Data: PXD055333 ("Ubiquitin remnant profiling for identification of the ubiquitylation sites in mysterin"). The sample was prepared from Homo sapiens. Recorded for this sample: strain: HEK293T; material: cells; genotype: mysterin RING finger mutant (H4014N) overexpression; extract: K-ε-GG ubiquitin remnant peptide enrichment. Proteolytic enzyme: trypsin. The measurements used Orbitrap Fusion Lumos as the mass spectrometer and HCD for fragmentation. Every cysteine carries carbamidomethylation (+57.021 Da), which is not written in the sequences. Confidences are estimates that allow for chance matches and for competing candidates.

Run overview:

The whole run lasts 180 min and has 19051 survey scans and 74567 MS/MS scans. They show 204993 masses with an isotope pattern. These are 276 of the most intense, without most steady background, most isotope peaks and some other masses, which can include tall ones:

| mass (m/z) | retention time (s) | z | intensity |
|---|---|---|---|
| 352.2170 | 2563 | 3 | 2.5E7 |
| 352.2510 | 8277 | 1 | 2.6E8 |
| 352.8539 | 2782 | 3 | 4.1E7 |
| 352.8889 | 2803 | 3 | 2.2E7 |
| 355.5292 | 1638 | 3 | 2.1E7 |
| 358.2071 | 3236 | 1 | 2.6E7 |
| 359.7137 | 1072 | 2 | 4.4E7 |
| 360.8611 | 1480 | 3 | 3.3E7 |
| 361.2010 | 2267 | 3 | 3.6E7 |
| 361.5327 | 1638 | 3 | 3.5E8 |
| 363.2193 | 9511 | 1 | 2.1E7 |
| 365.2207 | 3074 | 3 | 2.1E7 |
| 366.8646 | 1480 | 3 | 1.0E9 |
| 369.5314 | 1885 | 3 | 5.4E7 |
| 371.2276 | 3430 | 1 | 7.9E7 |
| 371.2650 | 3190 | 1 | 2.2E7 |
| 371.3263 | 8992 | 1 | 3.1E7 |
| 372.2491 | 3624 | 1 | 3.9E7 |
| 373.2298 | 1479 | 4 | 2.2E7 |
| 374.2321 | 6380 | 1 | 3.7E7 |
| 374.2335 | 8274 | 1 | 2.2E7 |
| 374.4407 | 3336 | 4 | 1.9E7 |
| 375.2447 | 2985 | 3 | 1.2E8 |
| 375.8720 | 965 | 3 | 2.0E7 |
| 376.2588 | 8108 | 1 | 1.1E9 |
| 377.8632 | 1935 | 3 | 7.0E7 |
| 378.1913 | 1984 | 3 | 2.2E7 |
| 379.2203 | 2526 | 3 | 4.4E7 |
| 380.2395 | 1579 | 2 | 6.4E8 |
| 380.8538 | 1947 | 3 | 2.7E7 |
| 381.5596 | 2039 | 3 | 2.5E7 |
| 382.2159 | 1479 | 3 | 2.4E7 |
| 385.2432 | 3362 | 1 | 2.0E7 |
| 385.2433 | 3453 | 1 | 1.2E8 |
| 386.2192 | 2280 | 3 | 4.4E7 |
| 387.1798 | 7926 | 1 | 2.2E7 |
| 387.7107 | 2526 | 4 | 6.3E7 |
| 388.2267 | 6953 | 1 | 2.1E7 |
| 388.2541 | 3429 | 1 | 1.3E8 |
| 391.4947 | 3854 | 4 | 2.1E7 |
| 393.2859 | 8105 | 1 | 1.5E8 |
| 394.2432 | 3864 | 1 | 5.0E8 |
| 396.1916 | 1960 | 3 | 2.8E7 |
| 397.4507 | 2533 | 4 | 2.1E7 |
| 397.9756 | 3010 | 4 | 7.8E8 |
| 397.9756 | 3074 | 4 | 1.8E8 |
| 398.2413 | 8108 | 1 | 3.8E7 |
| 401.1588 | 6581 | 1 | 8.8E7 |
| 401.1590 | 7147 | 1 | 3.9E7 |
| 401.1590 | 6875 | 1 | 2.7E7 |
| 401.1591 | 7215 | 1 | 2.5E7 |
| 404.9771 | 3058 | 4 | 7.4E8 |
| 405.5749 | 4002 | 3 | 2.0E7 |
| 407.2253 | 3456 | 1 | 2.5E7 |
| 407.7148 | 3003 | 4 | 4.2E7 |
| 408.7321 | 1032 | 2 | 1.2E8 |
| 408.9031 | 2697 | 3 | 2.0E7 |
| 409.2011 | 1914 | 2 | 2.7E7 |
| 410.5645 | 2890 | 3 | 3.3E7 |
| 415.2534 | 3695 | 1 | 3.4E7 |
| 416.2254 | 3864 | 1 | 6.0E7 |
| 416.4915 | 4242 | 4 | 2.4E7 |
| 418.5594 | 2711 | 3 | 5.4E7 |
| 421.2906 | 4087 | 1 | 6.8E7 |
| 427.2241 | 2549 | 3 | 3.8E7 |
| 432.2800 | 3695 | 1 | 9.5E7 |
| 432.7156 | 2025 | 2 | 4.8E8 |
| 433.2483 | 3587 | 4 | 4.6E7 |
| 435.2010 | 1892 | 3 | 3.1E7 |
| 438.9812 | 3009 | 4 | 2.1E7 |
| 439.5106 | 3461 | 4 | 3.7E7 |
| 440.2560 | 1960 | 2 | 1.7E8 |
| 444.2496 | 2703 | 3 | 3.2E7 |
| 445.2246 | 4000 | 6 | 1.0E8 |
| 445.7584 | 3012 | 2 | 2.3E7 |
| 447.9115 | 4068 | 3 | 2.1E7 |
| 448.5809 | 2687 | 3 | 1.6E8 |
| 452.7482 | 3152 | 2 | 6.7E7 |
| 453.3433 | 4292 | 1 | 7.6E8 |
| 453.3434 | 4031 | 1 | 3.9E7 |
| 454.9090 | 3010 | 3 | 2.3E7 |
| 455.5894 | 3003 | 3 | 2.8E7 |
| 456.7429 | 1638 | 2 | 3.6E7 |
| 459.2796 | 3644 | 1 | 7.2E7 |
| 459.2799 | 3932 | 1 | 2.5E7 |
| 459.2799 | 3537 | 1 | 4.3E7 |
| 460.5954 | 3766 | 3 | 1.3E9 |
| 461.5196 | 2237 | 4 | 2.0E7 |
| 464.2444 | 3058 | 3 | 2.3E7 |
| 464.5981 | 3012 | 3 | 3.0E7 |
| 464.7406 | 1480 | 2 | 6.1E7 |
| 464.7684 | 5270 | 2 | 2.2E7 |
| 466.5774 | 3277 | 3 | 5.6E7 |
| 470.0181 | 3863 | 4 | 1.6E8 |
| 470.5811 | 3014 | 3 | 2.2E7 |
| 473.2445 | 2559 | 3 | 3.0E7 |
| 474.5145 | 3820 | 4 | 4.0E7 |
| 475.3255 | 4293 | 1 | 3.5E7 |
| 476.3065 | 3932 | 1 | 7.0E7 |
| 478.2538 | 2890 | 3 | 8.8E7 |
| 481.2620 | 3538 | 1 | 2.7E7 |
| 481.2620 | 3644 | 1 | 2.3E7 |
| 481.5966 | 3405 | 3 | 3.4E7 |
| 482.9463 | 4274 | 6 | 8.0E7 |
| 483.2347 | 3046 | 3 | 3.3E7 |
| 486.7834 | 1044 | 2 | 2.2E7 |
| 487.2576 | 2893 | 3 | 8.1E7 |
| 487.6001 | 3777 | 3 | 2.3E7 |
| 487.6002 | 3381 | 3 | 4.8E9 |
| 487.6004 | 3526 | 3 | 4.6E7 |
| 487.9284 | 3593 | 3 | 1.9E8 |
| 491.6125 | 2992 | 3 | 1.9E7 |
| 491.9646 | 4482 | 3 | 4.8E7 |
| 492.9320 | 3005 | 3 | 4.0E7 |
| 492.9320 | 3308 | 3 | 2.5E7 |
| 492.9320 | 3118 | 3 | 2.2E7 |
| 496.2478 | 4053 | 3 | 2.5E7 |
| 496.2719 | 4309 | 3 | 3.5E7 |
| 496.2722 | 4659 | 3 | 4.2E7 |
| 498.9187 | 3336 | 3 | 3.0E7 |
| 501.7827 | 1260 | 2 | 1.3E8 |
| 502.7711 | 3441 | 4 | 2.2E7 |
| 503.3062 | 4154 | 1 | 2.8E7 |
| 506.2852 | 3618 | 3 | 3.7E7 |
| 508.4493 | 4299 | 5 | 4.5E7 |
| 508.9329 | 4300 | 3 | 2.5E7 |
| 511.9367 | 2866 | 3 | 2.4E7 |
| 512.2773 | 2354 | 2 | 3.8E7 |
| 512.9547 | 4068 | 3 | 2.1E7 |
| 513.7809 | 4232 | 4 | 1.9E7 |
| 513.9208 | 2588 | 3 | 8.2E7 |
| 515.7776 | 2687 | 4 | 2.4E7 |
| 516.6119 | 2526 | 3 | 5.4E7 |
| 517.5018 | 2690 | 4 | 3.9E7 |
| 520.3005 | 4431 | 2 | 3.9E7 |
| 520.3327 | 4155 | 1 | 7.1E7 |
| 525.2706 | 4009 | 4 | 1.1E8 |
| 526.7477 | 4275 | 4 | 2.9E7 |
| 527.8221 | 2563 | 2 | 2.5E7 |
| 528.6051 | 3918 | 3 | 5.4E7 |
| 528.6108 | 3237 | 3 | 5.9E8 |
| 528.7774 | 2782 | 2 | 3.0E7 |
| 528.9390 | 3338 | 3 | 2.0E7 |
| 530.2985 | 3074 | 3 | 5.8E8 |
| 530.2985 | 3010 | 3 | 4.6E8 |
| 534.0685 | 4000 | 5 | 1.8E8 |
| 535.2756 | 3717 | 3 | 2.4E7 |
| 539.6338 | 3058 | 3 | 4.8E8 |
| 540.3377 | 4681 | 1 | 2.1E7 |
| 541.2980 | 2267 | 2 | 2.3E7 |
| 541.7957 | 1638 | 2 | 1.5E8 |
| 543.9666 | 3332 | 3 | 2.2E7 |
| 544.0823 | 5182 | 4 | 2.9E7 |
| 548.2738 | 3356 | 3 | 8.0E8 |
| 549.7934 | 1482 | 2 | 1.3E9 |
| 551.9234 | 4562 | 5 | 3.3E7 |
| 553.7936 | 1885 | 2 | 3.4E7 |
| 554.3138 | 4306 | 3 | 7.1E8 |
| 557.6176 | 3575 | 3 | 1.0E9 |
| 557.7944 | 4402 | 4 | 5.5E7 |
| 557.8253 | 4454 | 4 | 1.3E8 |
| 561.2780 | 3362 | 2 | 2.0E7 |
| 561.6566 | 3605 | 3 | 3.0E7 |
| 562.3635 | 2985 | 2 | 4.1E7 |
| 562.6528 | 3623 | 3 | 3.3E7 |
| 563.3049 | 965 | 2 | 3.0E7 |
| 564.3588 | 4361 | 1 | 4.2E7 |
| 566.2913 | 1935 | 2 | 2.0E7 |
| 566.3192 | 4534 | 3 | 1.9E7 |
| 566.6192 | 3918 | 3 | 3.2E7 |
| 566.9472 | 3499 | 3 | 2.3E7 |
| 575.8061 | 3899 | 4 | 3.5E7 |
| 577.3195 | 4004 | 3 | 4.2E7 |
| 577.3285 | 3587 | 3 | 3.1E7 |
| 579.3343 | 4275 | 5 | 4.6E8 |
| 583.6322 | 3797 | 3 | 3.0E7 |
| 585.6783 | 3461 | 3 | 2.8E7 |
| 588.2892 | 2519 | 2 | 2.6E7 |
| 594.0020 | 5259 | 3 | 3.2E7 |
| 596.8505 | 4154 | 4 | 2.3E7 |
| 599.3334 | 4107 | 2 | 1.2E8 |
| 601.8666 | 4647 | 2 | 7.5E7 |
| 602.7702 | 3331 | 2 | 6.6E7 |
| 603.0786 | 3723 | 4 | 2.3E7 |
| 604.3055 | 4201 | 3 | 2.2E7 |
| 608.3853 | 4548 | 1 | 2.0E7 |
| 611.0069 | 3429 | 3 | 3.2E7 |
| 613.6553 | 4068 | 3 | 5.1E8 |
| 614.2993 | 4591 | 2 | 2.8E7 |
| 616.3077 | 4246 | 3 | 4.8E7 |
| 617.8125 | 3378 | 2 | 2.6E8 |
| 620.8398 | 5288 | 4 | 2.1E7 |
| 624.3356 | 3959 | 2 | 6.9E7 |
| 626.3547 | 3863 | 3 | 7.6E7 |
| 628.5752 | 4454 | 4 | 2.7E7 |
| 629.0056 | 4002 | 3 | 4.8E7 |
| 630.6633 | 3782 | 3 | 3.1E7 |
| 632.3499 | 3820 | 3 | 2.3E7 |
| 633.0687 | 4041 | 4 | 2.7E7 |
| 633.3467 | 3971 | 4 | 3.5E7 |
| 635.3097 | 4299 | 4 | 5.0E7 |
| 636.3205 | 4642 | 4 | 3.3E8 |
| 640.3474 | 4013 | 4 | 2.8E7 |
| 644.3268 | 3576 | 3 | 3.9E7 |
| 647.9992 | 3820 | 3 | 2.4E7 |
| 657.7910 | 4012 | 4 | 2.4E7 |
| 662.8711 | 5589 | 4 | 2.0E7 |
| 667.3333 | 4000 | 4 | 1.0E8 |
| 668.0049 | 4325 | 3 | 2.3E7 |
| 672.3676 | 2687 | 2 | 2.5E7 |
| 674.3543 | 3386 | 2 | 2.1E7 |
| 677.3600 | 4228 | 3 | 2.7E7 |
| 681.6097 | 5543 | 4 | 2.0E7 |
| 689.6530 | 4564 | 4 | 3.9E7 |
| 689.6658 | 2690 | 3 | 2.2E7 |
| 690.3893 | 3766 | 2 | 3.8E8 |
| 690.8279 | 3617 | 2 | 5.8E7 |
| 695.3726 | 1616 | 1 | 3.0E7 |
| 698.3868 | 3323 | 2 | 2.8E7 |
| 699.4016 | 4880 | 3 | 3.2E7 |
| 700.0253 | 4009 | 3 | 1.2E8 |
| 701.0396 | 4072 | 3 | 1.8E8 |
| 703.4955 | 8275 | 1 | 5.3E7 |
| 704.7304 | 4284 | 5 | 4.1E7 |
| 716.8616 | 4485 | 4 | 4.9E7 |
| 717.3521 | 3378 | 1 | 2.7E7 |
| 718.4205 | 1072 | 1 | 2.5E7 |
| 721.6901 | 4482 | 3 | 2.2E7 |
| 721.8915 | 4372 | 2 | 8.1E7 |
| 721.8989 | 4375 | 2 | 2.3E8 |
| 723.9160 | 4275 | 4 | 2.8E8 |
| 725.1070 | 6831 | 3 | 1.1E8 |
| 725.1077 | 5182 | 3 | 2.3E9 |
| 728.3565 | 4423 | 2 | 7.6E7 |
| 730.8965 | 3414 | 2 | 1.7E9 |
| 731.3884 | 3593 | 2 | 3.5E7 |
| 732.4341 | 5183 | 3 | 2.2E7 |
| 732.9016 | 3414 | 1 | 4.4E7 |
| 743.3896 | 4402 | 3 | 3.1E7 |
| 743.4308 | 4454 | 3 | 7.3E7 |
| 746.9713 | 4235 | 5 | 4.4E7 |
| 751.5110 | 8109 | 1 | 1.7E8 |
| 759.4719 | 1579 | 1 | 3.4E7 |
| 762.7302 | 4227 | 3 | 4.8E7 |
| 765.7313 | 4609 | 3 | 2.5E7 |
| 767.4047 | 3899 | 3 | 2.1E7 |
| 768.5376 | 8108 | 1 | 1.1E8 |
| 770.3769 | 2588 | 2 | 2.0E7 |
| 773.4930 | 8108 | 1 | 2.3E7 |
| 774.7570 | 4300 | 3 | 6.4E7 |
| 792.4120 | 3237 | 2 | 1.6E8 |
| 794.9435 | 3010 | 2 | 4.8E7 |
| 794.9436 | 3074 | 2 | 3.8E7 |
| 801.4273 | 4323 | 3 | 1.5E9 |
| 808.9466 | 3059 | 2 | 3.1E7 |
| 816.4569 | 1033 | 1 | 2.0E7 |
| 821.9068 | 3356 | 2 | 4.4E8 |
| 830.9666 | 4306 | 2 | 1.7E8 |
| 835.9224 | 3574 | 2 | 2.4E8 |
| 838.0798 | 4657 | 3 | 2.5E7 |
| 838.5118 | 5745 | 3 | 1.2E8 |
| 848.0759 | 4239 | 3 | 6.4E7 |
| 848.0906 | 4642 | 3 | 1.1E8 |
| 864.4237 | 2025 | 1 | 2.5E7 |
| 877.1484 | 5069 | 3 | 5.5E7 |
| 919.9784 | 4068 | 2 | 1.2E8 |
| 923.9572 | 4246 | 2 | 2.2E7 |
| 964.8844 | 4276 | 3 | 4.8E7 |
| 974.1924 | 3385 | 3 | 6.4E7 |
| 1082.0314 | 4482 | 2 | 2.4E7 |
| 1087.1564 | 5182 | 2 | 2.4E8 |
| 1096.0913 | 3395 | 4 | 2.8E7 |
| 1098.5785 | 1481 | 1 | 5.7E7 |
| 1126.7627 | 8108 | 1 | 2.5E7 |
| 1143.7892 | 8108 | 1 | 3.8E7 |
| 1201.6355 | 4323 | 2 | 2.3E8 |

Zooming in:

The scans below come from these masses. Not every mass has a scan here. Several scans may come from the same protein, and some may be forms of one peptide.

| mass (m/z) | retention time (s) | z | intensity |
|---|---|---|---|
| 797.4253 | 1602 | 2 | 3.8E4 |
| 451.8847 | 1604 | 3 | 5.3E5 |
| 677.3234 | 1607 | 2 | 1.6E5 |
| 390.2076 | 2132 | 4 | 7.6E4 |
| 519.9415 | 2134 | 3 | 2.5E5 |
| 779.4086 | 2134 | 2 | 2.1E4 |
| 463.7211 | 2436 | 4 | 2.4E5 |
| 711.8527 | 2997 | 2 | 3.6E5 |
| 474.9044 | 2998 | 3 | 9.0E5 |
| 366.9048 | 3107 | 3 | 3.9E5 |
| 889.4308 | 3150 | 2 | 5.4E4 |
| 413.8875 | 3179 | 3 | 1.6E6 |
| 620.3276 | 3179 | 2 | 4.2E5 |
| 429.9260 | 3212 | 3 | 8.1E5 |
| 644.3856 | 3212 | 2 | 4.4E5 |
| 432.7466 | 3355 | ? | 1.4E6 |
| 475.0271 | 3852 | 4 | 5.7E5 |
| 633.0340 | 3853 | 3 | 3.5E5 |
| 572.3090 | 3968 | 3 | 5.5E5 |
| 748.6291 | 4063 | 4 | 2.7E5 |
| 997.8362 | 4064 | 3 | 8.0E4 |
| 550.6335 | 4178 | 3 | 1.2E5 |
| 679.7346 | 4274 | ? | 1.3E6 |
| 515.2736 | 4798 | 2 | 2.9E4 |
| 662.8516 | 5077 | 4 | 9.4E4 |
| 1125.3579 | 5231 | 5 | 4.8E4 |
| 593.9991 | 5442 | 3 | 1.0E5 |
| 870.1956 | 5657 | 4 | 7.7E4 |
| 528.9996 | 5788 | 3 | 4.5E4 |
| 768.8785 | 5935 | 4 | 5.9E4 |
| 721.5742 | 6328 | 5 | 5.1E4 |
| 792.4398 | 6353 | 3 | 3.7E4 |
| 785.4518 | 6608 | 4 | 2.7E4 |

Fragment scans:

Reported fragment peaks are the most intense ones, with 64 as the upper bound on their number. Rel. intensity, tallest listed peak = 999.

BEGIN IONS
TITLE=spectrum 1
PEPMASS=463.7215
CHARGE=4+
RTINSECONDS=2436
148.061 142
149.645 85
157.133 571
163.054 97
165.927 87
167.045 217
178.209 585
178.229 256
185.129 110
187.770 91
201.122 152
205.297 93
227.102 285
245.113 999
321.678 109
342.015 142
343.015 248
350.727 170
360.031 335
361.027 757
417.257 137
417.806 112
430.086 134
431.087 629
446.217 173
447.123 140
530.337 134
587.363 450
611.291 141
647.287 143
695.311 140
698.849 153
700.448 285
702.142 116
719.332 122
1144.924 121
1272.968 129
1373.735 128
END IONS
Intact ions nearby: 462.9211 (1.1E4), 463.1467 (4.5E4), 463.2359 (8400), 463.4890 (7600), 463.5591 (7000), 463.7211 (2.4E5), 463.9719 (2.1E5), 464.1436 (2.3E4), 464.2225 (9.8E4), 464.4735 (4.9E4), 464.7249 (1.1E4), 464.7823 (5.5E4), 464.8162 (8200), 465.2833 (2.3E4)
Best match: ALQHSYLHK[GG]DEGNPE
Confidence: low
Protein: Cyclin-dependent kinase 4 (CDK4, P11802), if the peptide is right
Fragment assignments: 245.113: y2; 157.133: a2; 227.102: y2-H2O; 148.061: y1; 185.129: b2

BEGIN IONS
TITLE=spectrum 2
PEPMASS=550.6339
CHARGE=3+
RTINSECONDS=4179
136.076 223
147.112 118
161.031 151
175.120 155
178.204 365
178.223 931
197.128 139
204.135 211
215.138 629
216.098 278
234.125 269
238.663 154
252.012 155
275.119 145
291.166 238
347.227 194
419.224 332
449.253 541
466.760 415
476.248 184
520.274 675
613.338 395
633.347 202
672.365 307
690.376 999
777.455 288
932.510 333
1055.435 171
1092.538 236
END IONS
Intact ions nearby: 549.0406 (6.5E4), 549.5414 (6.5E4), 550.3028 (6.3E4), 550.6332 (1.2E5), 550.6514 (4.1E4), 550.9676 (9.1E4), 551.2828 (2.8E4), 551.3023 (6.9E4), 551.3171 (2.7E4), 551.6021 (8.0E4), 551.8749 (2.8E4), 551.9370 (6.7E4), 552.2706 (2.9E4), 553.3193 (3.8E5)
Best match: ELFSQIK[GG]GLTGASGK
Confidence: very high
Protein: Thiol S-methyltransferase TMT1B (TMT1B, Q6UX53)
Fragment assignments: 690.376: y8; 520.274: y6; 215.138: a2; 466.760: y9^2; 932.510: y9; 419.224: y5; 672.365: y8-H2O; 216.098: internal-SQ; 291.166: y3; 204.135: y2; 633.347: y7; 476.248: internal-LFSQ; 147.112: y1

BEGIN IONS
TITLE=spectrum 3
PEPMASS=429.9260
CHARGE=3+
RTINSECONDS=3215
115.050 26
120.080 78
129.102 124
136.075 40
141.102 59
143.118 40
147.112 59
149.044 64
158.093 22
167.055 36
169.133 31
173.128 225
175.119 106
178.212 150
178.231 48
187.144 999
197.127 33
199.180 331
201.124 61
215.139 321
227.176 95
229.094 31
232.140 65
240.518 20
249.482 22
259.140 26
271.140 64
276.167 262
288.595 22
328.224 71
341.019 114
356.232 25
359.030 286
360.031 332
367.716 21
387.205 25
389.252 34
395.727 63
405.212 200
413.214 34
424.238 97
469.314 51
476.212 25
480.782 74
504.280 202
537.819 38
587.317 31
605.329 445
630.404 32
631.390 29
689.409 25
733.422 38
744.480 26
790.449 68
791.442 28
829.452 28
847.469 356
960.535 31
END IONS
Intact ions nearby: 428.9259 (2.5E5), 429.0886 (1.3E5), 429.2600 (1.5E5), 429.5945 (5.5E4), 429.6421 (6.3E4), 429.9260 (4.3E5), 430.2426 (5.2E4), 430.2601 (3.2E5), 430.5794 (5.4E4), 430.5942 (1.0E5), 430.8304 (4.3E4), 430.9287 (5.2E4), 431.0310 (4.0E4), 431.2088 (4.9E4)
Best match: TLLIK[GG]TVETR
Confidence: very high
Protein: Vimentin (VIM, P08670)
Fragment assignments: 187.144: a2; 605.329: y5; 847.469: y6; 199.180: internal-LL-CO; 215.139: b2; 276.167: y2; 173.128: internal-TV-CO; 504.280: y4; 405.212: y3; 175.119: y1; 424.238: y6^2; 227.176: internal-LL; 480.782: y7^2; 328.224: b3; 201.124: internal-TV; 469.314: internal-LIK[GG]; 197.127: b2-H2O; 587.317: y5-H2O; 829.452: y6-H2O; 259.140: y2-NH3; 356.232: internal-IK[GG]; 387.205: y3-H2O; 158.093: y1-NH3

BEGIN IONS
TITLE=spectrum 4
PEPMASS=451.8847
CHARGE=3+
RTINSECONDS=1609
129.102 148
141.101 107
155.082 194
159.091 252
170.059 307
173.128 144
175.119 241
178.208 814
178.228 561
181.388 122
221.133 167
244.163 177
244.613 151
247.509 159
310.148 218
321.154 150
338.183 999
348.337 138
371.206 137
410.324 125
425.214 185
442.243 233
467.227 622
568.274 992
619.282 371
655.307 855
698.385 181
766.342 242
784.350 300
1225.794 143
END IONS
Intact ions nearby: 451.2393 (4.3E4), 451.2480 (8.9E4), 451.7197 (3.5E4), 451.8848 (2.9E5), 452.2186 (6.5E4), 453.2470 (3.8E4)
Best match: QAK[GG]QESTEYR
Confidence: very high
Protein: Vimentin (VIM, P08670)
Fragment assignments: 338.183: y2; 568.274: y4; 655.307: y5; 467.227: y3; 784.350: y6; 766.342: y6-H2O; 175.119: y1; 442.243: b3; 425.214: b3-NH3; 321.154: y2-NH3; 371.206: internal-K[GG]Q

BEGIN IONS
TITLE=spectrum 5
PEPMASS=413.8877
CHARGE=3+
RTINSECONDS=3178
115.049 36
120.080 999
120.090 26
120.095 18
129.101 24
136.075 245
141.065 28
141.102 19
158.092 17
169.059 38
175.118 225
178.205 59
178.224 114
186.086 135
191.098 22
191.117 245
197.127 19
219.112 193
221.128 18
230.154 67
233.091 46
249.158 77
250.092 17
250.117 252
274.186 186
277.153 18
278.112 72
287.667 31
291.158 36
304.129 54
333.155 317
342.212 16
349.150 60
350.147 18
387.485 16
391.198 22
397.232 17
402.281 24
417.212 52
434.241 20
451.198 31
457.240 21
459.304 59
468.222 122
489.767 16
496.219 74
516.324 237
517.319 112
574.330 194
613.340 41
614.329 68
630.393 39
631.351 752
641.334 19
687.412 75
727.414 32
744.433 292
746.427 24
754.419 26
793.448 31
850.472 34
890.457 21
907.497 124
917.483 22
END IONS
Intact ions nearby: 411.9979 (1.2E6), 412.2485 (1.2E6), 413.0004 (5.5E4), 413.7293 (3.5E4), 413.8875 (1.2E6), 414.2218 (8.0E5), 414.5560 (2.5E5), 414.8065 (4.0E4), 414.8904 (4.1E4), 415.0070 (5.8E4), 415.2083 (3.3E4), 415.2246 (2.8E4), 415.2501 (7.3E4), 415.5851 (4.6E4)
Best match: FANYIDK[GG]VR
Confidence: very high
Protein: Vimentin (VIM, P08670)
Fragment assignments: 120.080: immonium F; 631.351: y4; 333.155: b3; 744.433: y5; 250.117: internal-NY-CO; 136.075: immonium Y; 191.117: a2; 516.324: y3; 175.118: y1; 219.112: b2; 274.186: y2; 186.086: internal-AN; 907.497: y6; 468.222: a4; 249.158: internal-YI-CO; 496.219: b4; 278.112: internal-NY; 614.329: y4-NH3; 349.150: internal-ANY; 613.340: y4-H2O; 727.414: y5-NH3; 391.198: internal-NYI; 457.240: internal-DK[GG]V; 277.153: internal-YI; 158.092: y1-NH3; 342.212: internal-K[GG]V

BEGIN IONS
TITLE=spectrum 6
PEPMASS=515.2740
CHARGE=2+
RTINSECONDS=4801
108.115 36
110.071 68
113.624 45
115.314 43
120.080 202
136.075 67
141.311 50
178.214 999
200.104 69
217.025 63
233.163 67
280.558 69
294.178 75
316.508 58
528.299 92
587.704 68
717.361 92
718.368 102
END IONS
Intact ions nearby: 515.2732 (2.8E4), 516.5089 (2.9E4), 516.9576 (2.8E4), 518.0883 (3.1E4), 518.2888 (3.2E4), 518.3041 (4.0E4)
Best match: GAAIFFEFK
Confidence: high
Protein: Axin interactor, dorsalization-associated protein (AIDA, Q96BJ3)
Fragment assignments: 120.080: immonium F; 718.368: b7-H2O; 717.361: y5; 294.178: y2; 200.104: b3

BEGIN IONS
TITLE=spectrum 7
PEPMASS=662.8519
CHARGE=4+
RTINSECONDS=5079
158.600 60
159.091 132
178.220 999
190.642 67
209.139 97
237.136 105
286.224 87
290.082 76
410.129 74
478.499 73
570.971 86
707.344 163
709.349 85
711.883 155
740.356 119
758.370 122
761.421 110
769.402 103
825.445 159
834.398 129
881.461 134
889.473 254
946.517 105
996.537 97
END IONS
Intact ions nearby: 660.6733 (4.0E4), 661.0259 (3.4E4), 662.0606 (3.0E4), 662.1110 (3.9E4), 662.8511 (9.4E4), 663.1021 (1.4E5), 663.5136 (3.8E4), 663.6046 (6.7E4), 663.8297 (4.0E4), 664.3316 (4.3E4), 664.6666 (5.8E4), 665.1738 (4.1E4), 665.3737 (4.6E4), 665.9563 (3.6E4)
Best match: HVFSWTLQQVTRPWLSQHLER
Confidence: high
Protein: TELO2-interacting protein 2 (TTI2, Q6NXR4)
Fragment assignments: 889.473: y14^2; 825.445: y13^2; 711.883: y11^2; 159.091: immonium W; 758.370: b6; 740.356: b6-H2O; 761.421: y12^2; 237.136: b2; 769.402: y6; 209.139: a2; 996.537: y16^2

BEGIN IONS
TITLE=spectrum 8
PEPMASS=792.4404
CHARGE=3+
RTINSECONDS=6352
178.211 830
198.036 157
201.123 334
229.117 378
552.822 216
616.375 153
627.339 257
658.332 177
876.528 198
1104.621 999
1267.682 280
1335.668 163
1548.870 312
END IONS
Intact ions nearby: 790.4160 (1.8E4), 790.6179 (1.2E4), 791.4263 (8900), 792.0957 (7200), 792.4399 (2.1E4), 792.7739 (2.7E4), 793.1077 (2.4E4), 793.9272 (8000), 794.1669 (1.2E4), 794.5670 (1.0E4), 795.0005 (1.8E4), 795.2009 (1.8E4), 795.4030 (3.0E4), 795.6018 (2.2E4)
Best match: DLVGLELSPALYPMLFNK[GG]LK
Confidence: high
Protein: Neurofibromin (NF1, P21359)
Fragment assignments: 1104.621: y8; 229.117: b2; 201.123: a2; 1548.870: y12; 1267.682: y9; 627.339: b6; 552.822: y8^2; 876.528: y6; 616.375: y4

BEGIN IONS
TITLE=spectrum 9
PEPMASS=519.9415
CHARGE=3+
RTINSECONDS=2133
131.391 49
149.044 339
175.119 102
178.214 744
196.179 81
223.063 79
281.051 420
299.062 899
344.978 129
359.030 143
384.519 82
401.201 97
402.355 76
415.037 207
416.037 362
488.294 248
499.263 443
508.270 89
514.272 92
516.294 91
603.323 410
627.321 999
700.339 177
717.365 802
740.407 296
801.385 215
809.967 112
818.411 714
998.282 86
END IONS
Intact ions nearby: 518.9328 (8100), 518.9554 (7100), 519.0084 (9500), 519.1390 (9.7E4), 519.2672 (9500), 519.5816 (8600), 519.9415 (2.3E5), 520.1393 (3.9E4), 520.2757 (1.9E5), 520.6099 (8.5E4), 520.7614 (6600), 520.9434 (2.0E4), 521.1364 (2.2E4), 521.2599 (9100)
Best match: RQVDQLTNDK[GG]AR
Confidence: very high
Protein: Vimentin (VIM, P08670)
Fragment assignments: 627.321: b5; 717.365: y5; 818.411: y6; 499.263: b4; 603.323: y4; 740.407: b6; 488.294: y3; 801.385: y6-NH3; 700.339: y5-NH3; 175.119: y1; 401.201: y6-NH3^2

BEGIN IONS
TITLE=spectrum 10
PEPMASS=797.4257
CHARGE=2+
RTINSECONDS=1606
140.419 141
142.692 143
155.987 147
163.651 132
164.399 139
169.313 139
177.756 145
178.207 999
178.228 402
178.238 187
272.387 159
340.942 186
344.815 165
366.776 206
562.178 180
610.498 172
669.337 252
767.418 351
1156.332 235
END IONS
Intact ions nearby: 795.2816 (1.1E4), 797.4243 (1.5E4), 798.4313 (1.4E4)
Best match: unknown

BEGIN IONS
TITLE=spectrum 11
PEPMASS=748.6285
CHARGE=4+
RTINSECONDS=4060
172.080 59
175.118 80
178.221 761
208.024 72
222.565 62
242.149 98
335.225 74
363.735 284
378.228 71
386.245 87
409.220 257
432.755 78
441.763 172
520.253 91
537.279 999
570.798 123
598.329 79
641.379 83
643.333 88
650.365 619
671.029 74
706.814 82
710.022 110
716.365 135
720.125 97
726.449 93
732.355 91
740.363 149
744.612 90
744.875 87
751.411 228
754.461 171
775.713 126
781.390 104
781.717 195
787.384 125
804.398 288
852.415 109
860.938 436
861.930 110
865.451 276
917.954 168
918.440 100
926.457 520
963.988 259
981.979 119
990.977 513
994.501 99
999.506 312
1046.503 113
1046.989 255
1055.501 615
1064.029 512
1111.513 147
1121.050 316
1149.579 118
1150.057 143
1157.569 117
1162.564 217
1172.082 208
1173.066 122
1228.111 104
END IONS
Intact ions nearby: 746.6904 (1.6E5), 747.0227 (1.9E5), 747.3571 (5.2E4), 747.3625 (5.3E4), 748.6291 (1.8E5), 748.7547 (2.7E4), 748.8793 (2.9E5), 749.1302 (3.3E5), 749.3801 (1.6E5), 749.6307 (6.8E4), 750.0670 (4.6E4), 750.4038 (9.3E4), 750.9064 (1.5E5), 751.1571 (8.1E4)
Best match: LREK[GG]LQEEMLQREEAENTLQSFR
Confidence: very high
Protein: Vimentin (VIM, P08670)
Fragment assignments: 537.279: y4; 650.365: y5; 1055.501: y17^2; 926.457: y15^2; 990.977: y16^2; 1064.029: b16^2; 860.938: y14^2; 1121.050: b17^2; 999.506: b15^2; 804.398: y13^2; 865.451: y7; 963.988: b14^2; 409.220: y3; 1046.989: y17-NH3^2; 751.411: y6; 1162.564: b18-H2O^2; 441.763: b6^2; 754.461: b5; 917.954: y15-NH3^2; 740.363: y12^2; 570.798: b8^2; 981.979: y16-H2O^2; 1046.503: y17-H2O^2; 852.415: y14-NH3^2; 1228.111: b19^2; 781.390: b18^3; 994.501: y8; 242.149: internal-LQ; 520.253: y4-NH3; 641.379: b4; 175.118: y1; 432.755: b6-H2O^2

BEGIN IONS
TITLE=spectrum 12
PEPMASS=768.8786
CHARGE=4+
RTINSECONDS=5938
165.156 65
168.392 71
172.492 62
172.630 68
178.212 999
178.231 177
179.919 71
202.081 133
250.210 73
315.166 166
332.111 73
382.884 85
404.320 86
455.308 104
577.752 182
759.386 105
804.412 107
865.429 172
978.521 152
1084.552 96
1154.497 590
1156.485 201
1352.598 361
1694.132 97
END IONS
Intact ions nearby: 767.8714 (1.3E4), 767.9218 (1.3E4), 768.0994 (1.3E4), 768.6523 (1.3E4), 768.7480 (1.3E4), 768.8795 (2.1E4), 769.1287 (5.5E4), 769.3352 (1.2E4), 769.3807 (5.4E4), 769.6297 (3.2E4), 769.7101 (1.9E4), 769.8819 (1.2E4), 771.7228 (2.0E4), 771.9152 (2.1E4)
Best match: NSLLDDLHSAILK[GG]WPTPECEMVAYR
Confidence: low
Protein: Protein zyg-11 homolog B (ZYG11B, Q9C0D3), if the peptide is right
Fragment assignments: 1154.497: y9; 1352.598: y11; 577.752: y9^2; 315.166: b3; 202.081: b2

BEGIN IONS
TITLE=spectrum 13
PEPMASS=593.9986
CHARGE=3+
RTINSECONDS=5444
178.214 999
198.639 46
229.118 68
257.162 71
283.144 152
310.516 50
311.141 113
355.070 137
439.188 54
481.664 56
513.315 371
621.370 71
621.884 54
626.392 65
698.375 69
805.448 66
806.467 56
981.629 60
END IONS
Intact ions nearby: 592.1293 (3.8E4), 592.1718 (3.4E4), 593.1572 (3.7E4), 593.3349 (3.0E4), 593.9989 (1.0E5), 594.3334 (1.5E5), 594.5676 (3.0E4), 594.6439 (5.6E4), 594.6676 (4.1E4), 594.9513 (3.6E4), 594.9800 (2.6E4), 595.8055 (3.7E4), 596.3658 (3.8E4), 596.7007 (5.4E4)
Best match: FYIDPYK[GG]LLPLQR
Confidence: high
Protein: H/ACA ribonucleoprotein complex subunit 1 (GAR1, Q9NY12)
Fragment assignments: 513.315: y4; 283.144: a2; 311.141: b2; 621.370: y9^2; 257.162: y4^2; 626.392: y5; 981.629: y7

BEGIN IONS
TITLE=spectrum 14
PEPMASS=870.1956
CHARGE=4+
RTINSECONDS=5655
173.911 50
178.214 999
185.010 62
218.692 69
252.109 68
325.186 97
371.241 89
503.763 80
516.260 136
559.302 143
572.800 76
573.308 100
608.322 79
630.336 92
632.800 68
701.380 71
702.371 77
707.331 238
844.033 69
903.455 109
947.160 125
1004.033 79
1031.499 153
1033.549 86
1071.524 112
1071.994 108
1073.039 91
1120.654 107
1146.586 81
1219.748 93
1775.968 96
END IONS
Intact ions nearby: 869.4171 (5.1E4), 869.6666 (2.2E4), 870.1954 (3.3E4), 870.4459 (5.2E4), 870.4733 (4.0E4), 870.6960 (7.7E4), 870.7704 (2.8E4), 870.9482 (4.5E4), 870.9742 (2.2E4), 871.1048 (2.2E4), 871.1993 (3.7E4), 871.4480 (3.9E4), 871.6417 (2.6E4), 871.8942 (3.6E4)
Best match: NHPMNLPVQLAASACVFNLTK[GG]QDLAAGMPVR
Confidence: high
Protein: Protein zyg-11 homolog B (ZYG11B, Q9C0D3)
Fragment assignments: 707.331: b6; 1031.499: b9; 559.302: y5; 516.260: b9^2; 903.455: b8; 325.186: internal-NLP; 630.336: y6; 371.241: y3; 608.322: b11^2; 702.371: y18^3; 572.800: b10^2; 701.380: y7; 252.109: b2

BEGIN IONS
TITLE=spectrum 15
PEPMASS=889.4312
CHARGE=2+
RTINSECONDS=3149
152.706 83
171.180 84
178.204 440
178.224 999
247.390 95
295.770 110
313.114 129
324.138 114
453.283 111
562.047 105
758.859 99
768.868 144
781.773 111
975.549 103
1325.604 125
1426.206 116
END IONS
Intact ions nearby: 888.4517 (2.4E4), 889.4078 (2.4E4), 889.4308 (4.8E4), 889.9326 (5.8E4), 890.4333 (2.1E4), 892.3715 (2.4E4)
Best match: K[GG]PLFCGNSEADQLGK
Confidence: low
Protein: Cyclin-dependent kinase 4 (CDK4, P11802), if the peptide is right
Fragment assignments: 1325.604: y12; 453.283: b3

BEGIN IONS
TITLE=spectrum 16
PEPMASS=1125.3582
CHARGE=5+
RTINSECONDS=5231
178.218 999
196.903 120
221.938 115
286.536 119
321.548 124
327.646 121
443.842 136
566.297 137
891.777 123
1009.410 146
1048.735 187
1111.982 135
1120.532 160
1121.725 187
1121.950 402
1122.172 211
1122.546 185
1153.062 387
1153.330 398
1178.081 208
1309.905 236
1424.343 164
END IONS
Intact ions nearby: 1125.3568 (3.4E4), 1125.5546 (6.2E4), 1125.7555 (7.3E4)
Best match: not identified

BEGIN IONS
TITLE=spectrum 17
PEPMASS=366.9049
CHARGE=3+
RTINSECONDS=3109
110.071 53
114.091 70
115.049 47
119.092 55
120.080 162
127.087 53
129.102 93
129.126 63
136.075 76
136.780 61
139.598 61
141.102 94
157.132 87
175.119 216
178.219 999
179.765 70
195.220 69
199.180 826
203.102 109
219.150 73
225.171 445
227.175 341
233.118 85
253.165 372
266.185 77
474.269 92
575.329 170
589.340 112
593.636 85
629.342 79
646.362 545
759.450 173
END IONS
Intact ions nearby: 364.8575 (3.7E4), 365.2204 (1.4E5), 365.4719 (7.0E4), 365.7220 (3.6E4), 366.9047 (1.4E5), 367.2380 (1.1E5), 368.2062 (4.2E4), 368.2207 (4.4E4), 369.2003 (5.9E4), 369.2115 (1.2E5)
Best match: LLLIATGK[GG]R
Confidence: very high
Protein: Anillin (ANLN, Q9NQW6)
Fragment assignments: 199.180: a2; 646.362: y5; 227.175: b2; 175.119: y1; 759.450: y6; 575.329: y4; 474.269: y3; 629.342: y5-NH3

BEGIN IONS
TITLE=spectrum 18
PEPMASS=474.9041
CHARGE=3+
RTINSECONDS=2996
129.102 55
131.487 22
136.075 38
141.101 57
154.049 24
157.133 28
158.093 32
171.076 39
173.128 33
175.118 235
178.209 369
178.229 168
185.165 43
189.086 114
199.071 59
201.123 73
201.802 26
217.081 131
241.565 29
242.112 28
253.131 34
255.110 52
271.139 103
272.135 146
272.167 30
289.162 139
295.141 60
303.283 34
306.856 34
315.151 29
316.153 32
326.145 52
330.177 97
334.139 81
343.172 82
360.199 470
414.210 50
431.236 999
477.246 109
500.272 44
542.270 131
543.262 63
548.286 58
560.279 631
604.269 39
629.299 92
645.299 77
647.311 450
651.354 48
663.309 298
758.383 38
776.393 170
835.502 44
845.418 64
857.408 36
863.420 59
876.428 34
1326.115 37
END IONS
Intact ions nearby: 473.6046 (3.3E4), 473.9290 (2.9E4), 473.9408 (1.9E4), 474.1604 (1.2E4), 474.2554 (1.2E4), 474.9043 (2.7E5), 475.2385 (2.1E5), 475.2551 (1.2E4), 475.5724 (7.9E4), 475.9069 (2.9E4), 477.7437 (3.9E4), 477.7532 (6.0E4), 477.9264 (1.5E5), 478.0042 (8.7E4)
Best match: SK[GG]FADLSEAANR
Confidence: very high
Protein: Vimentin (VIM, P08670)
Fragment assignments: 431.236: y4; 560.279: y5; 360.199: y3; 647.311: y6; 663.309: b5; 175.118: y1; 776.393: b6; 272.135: y2-NH3; 289.162: y2; 217.081: internal-SE; 542.270: y5-H2O; 189.086: internal-SE-CO; 477.246: b3; 330.177: b2; 629.299: y6-H2O; 343.172: y3-NH3; 334.139: internal-FAD; 645.299: b5-H2O; 201.123: internal-LS; 845.418: b7-H2O; 863.420: b7; 199.071: internal-SE-H2O; 548.286: b4; 414.210: y4-NH3; 758.383: b6-H2O; 857.408: y8-H2O; 173.128: internal-LS-CO; 158.093: y1-NH3; 316.153: internal-DLS; 315.151: y6-H2O^2

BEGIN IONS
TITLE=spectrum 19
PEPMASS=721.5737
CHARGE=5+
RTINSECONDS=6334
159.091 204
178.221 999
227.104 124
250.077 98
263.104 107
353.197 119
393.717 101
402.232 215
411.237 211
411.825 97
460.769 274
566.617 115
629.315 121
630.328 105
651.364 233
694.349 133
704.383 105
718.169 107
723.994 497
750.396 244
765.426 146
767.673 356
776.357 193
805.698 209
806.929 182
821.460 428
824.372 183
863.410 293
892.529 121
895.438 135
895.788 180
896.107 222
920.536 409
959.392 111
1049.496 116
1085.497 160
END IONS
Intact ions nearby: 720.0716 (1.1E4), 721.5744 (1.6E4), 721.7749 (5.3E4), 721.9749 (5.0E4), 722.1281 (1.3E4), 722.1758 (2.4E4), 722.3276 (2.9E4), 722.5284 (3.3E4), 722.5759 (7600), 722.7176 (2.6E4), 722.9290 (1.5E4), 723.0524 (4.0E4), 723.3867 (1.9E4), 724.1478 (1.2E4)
Best match: GPRPVQSVVPEMEESGAQLLLEMLTFNPHK[GG]R
Confidence: low
Protein: Cyclin-dependent kinase 4 (CDK4, P11802), if the peptide is right
Fragment assignments: 821.460: b8; 920.536: b9; 460.769: b9^2; 750.396: y11^2; 651.364: y4; 402.232: b8-H2O^2; 411.237: b8^2; 806.929: y12^2; 765.426: y5; 895.438: y22^3; 718.169: p-NH3^5; 704.383: b7-H2O; 630.328: b12-H2O^2

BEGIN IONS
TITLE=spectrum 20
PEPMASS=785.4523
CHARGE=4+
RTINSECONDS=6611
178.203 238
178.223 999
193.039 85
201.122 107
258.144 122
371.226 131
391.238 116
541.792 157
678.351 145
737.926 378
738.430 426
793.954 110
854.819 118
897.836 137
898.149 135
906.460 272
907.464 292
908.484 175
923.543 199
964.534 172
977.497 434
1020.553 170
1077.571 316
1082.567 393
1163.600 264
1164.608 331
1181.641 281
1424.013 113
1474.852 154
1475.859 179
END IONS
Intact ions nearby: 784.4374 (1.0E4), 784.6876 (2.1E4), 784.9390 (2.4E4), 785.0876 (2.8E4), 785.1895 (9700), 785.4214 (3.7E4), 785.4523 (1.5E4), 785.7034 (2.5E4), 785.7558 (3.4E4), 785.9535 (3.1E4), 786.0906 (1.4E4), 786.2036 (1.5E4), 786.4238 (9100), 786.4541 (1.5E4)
Best match: KLPIDVTEGEVISLGLPFGK[GG]VTNLLMLK
Confidence: low
Protein: Polypyrimidine tract-binding protein 1 (PTBP1, P26599), if the peptide is right
Fragment assignments: 738.430: y12^2 iso1; 1082.567: b10; 737.926: y12^2; 1164.608: b11-NH3; 1181.641: b11; 1475.859: y12 iso1; 541.792: b10^2; 1474.852: y12; 371.226: internal-ISLG; 258.144: internal-SLG; 391.238: y3
Likely co-fragmented peptide: LKGYTSWAIGLSVADLAESIMK, charge 3, m/z 785.09; its peaks: 678.351: y6; 906.460: y8; 907.464: b8; 977.497: y9; 1020.553: b9; 1077.571: b10; 1163.600: y11

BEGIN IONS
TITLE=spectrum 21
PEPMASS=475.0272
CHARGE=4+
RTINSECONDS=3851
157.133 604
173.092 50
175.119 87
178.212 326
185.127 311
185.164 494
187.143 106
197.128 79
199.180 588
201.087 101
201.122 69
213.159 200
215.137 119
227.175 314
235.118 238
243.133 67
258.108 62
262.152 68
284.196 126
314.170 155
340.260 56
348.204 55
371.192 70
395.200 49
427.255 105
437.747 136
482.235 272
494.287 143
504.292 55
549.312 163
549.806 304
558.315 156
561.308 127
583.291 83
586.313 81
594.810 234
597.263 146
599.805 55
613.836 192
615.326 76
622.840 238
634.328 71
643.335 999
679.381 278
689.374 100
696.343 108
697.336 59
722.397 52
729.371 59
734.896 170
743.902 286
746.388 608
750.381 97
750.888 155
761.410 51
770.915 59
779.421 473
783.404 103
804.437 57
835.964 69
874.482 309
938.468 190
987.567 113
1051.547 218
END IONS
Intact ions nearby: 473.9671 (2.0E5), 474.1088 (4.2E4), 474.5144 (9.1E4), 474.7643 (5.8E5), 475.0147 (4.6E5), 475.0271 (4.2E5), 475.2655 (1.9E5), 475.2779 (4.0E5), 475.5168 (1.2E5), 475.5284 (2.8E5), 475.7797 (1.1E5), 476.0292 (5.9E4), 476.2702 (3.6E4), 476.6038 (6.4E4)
Best match: ILLAELEQLKGQGK[GG]SR
Confidence: very high
Protein: Vimentin (VIM, P08670)
Fragment assignments: 746.388: y6; 157.133: internal-LA-CO; 199.180: a2; 779.421: y13^2; 227.175: b2; 185.127: internal-LA; 874.482: y7; 549.806: y9-NH3^2; 743.902: y12^2; 679.381: y11^2; 622.840: y10^2; 613.836: y10-H2O^2; 734.896: y12-H2O^2; 549.312: y9-H2O^2; 558.315: y9^2; 314.170: internal-LAE; 494.287: y8^2; 437.747: y7^2; 561.308: y4; 215.137: internal-EL-CO; 987.567: y8; 427.255: internal-LLAE; 201.087: internal-AE; 689.374: y5; 175.119: y1; 371.192: internal-LEQ; 835.964: y14^2; 262.152: y2; 243.133: internal-EL; 258.108: internal-EQ; 729.371: y6-NH3; 770.915: y13-NH3^2; 340.260: b3; 504.292: y3; 173.092: internal-AE-CO

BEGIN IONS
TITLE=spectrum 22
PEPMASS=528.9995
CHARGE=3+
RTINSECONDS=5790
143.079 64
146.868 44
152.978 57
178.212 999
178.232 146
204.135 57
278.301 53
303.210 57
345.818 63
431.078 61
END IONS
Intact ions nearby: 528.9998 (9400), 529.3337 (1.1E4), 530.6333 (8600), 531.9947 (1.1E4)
Best match: AAQVGLLFLK[GG]LLGK
Confidence: low
Protein: TELO2-interacting protein 2 (TTI2, Q6NXR4), if the peptide is right
Fragment assignments: 143.079: b2; 204.135: y2

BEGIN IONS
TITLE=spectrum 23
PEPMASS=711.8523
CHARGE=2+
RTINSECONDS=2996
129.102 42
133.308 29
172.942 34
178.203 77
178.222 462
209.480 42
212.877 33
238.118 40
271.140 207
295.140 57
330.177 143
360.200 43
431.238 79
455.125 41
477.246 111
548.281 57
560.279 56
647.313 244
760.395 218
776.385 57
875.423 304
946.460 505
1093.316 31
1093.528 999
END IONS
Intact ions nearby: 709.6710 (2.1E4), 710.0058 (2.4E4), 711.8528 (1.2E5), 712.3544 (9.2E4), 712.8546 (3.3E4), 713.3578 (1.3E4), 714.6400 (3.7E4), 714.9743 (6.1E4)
The same neutral mass as scan 18, at another charge and at about the same time. Recurring here: that scan's b2, b3, b4, y3, y4, y5 and y6.
Best match: SK[GG]FADLSEAANR
Confidence: very high
Protein: Vimentin (VIM, P08670)
Fragment assignments: 1093.528: y10; 946.460: y9; 875.423: y8; 647.313: y6; 760.395: y7; 330.177: b2; 477.246: b3; 431.238: y4; 548.281: b4; 560.279: y5; 360.200: y3

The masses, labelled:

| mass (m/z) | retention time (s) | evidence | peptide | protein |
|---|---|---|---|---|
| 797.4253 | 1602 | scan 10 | unlabelled | - |
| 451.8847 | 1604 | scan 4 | QAK[GG]QESTEYR | VIM |
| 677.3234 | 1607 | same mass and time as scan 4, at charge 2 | QAK[GG]QESTEYR | VIM |
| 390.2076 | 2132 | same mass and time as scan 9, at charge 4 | RQVDQLTNDK[GG]AR | VIM |
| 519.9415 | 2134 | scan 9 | RQVDQLTNDK[GG]AR | VIM |
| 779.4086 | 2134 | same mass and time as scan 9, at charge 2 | RQVDQLTNDK[GG]AR | VIM |
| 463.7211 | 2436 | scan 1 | ALQHSYLHK[GG]DEGNPE (uncertain) | CDK4, if the peptide is right |
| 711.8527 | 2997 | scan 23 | SK[GG]FADLSEAANR | VIM |
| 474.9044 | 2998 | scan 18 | SK[GG]FADLSEAANR | VIM |
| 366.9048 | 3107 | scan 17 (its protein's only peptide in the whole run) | LLLIATGK[GG]R | ANLN (rests on one peptide) |
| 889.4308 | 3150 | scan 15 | K[GG]PLFCGNSEADQLGK (uncertain) | CDK4, if the peptide is right |
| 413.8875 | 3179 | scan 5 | FANYIDK[GG]VR | VIM |
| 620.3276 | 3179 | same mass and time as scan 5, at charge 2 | FANYIDK[GG]VR | VIM |
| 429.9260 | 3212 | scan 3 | TLLIK[GG]TVETR | VIM |
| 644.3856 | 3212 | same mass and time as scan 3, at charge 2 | TLLIK[GG]TVETR | VIM |
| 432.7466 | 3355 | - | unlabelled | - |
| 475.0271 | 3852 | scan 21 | ILLAELEQLKGQGK[GG]SR | VIM |
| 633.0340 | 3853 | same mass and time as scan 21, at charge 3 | ILLAELEQLKGQGK[GG]SR | VIM |
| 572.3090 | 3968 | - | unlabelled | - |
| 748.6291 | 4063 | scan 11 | LREK[GG]LQEEMLQREEAENTLQSFR | VIM |
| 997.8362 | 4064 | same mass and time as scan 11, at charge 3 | LREK[GG]LQEEMLQREEAENTLQSFR | VIM |
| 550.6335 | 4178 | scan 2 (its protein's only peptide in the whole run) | ELFSQIK[GG]GLTGASGK | TMT1B (rests on one peptide) |
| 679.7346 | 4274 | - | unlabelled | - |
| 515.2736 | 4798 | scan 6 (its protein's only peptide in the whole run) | GAAIFFEFK | AIDA (rests on one peptide) |
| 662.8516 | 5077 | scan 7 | HVFSWTLQQVTRPWLSQHLER | TTI2 |
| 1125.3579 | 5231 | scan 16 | unlabelled | - |
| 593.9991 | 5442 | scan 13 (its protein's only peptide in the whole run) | FYIDPYK[GG]LLPLQR | GAR1 (rests on one peptide) |
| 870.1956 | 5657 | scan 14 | NHPMNLPVQLAASACVFNLTK[GG]QDLAAGMPVR | ZYG11B |
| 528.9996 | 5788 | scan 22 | AAQVGLLFLK[GG]LLGK (uncertain) | TTI2, if the peptide is right |
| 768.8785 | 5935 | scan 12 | NSLLDDLHSAILK[GG]WPTPECEMVAYR (uncertain) | ZYG11B, if the peptide is right |
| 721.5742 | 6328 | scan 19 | GPRPVQSVVPEMEESGAQLLLEMLTFNPHK[GG]R (uncertain) | CDK4, if the peptide is right |
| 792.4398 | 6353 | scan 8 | DLVGLELSPALYPMLFNK[GG]LK | NF1 |
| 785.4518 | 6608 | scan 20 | KLPIDVTEGEVISLGLPFGK[GG]VTNLLMLK (uncertain) | PTBP1, if the peptide is right |

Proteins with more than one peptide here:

- Scans 3, 4, 5, 9, 11, 18, 21 and 23: 7 peptides of Vimentin (VIM, P08670). These scans cover residues 114-122, 130-145, 159-170, 185-207, 293-304, 311-320 and 441-450 of its 466 residues.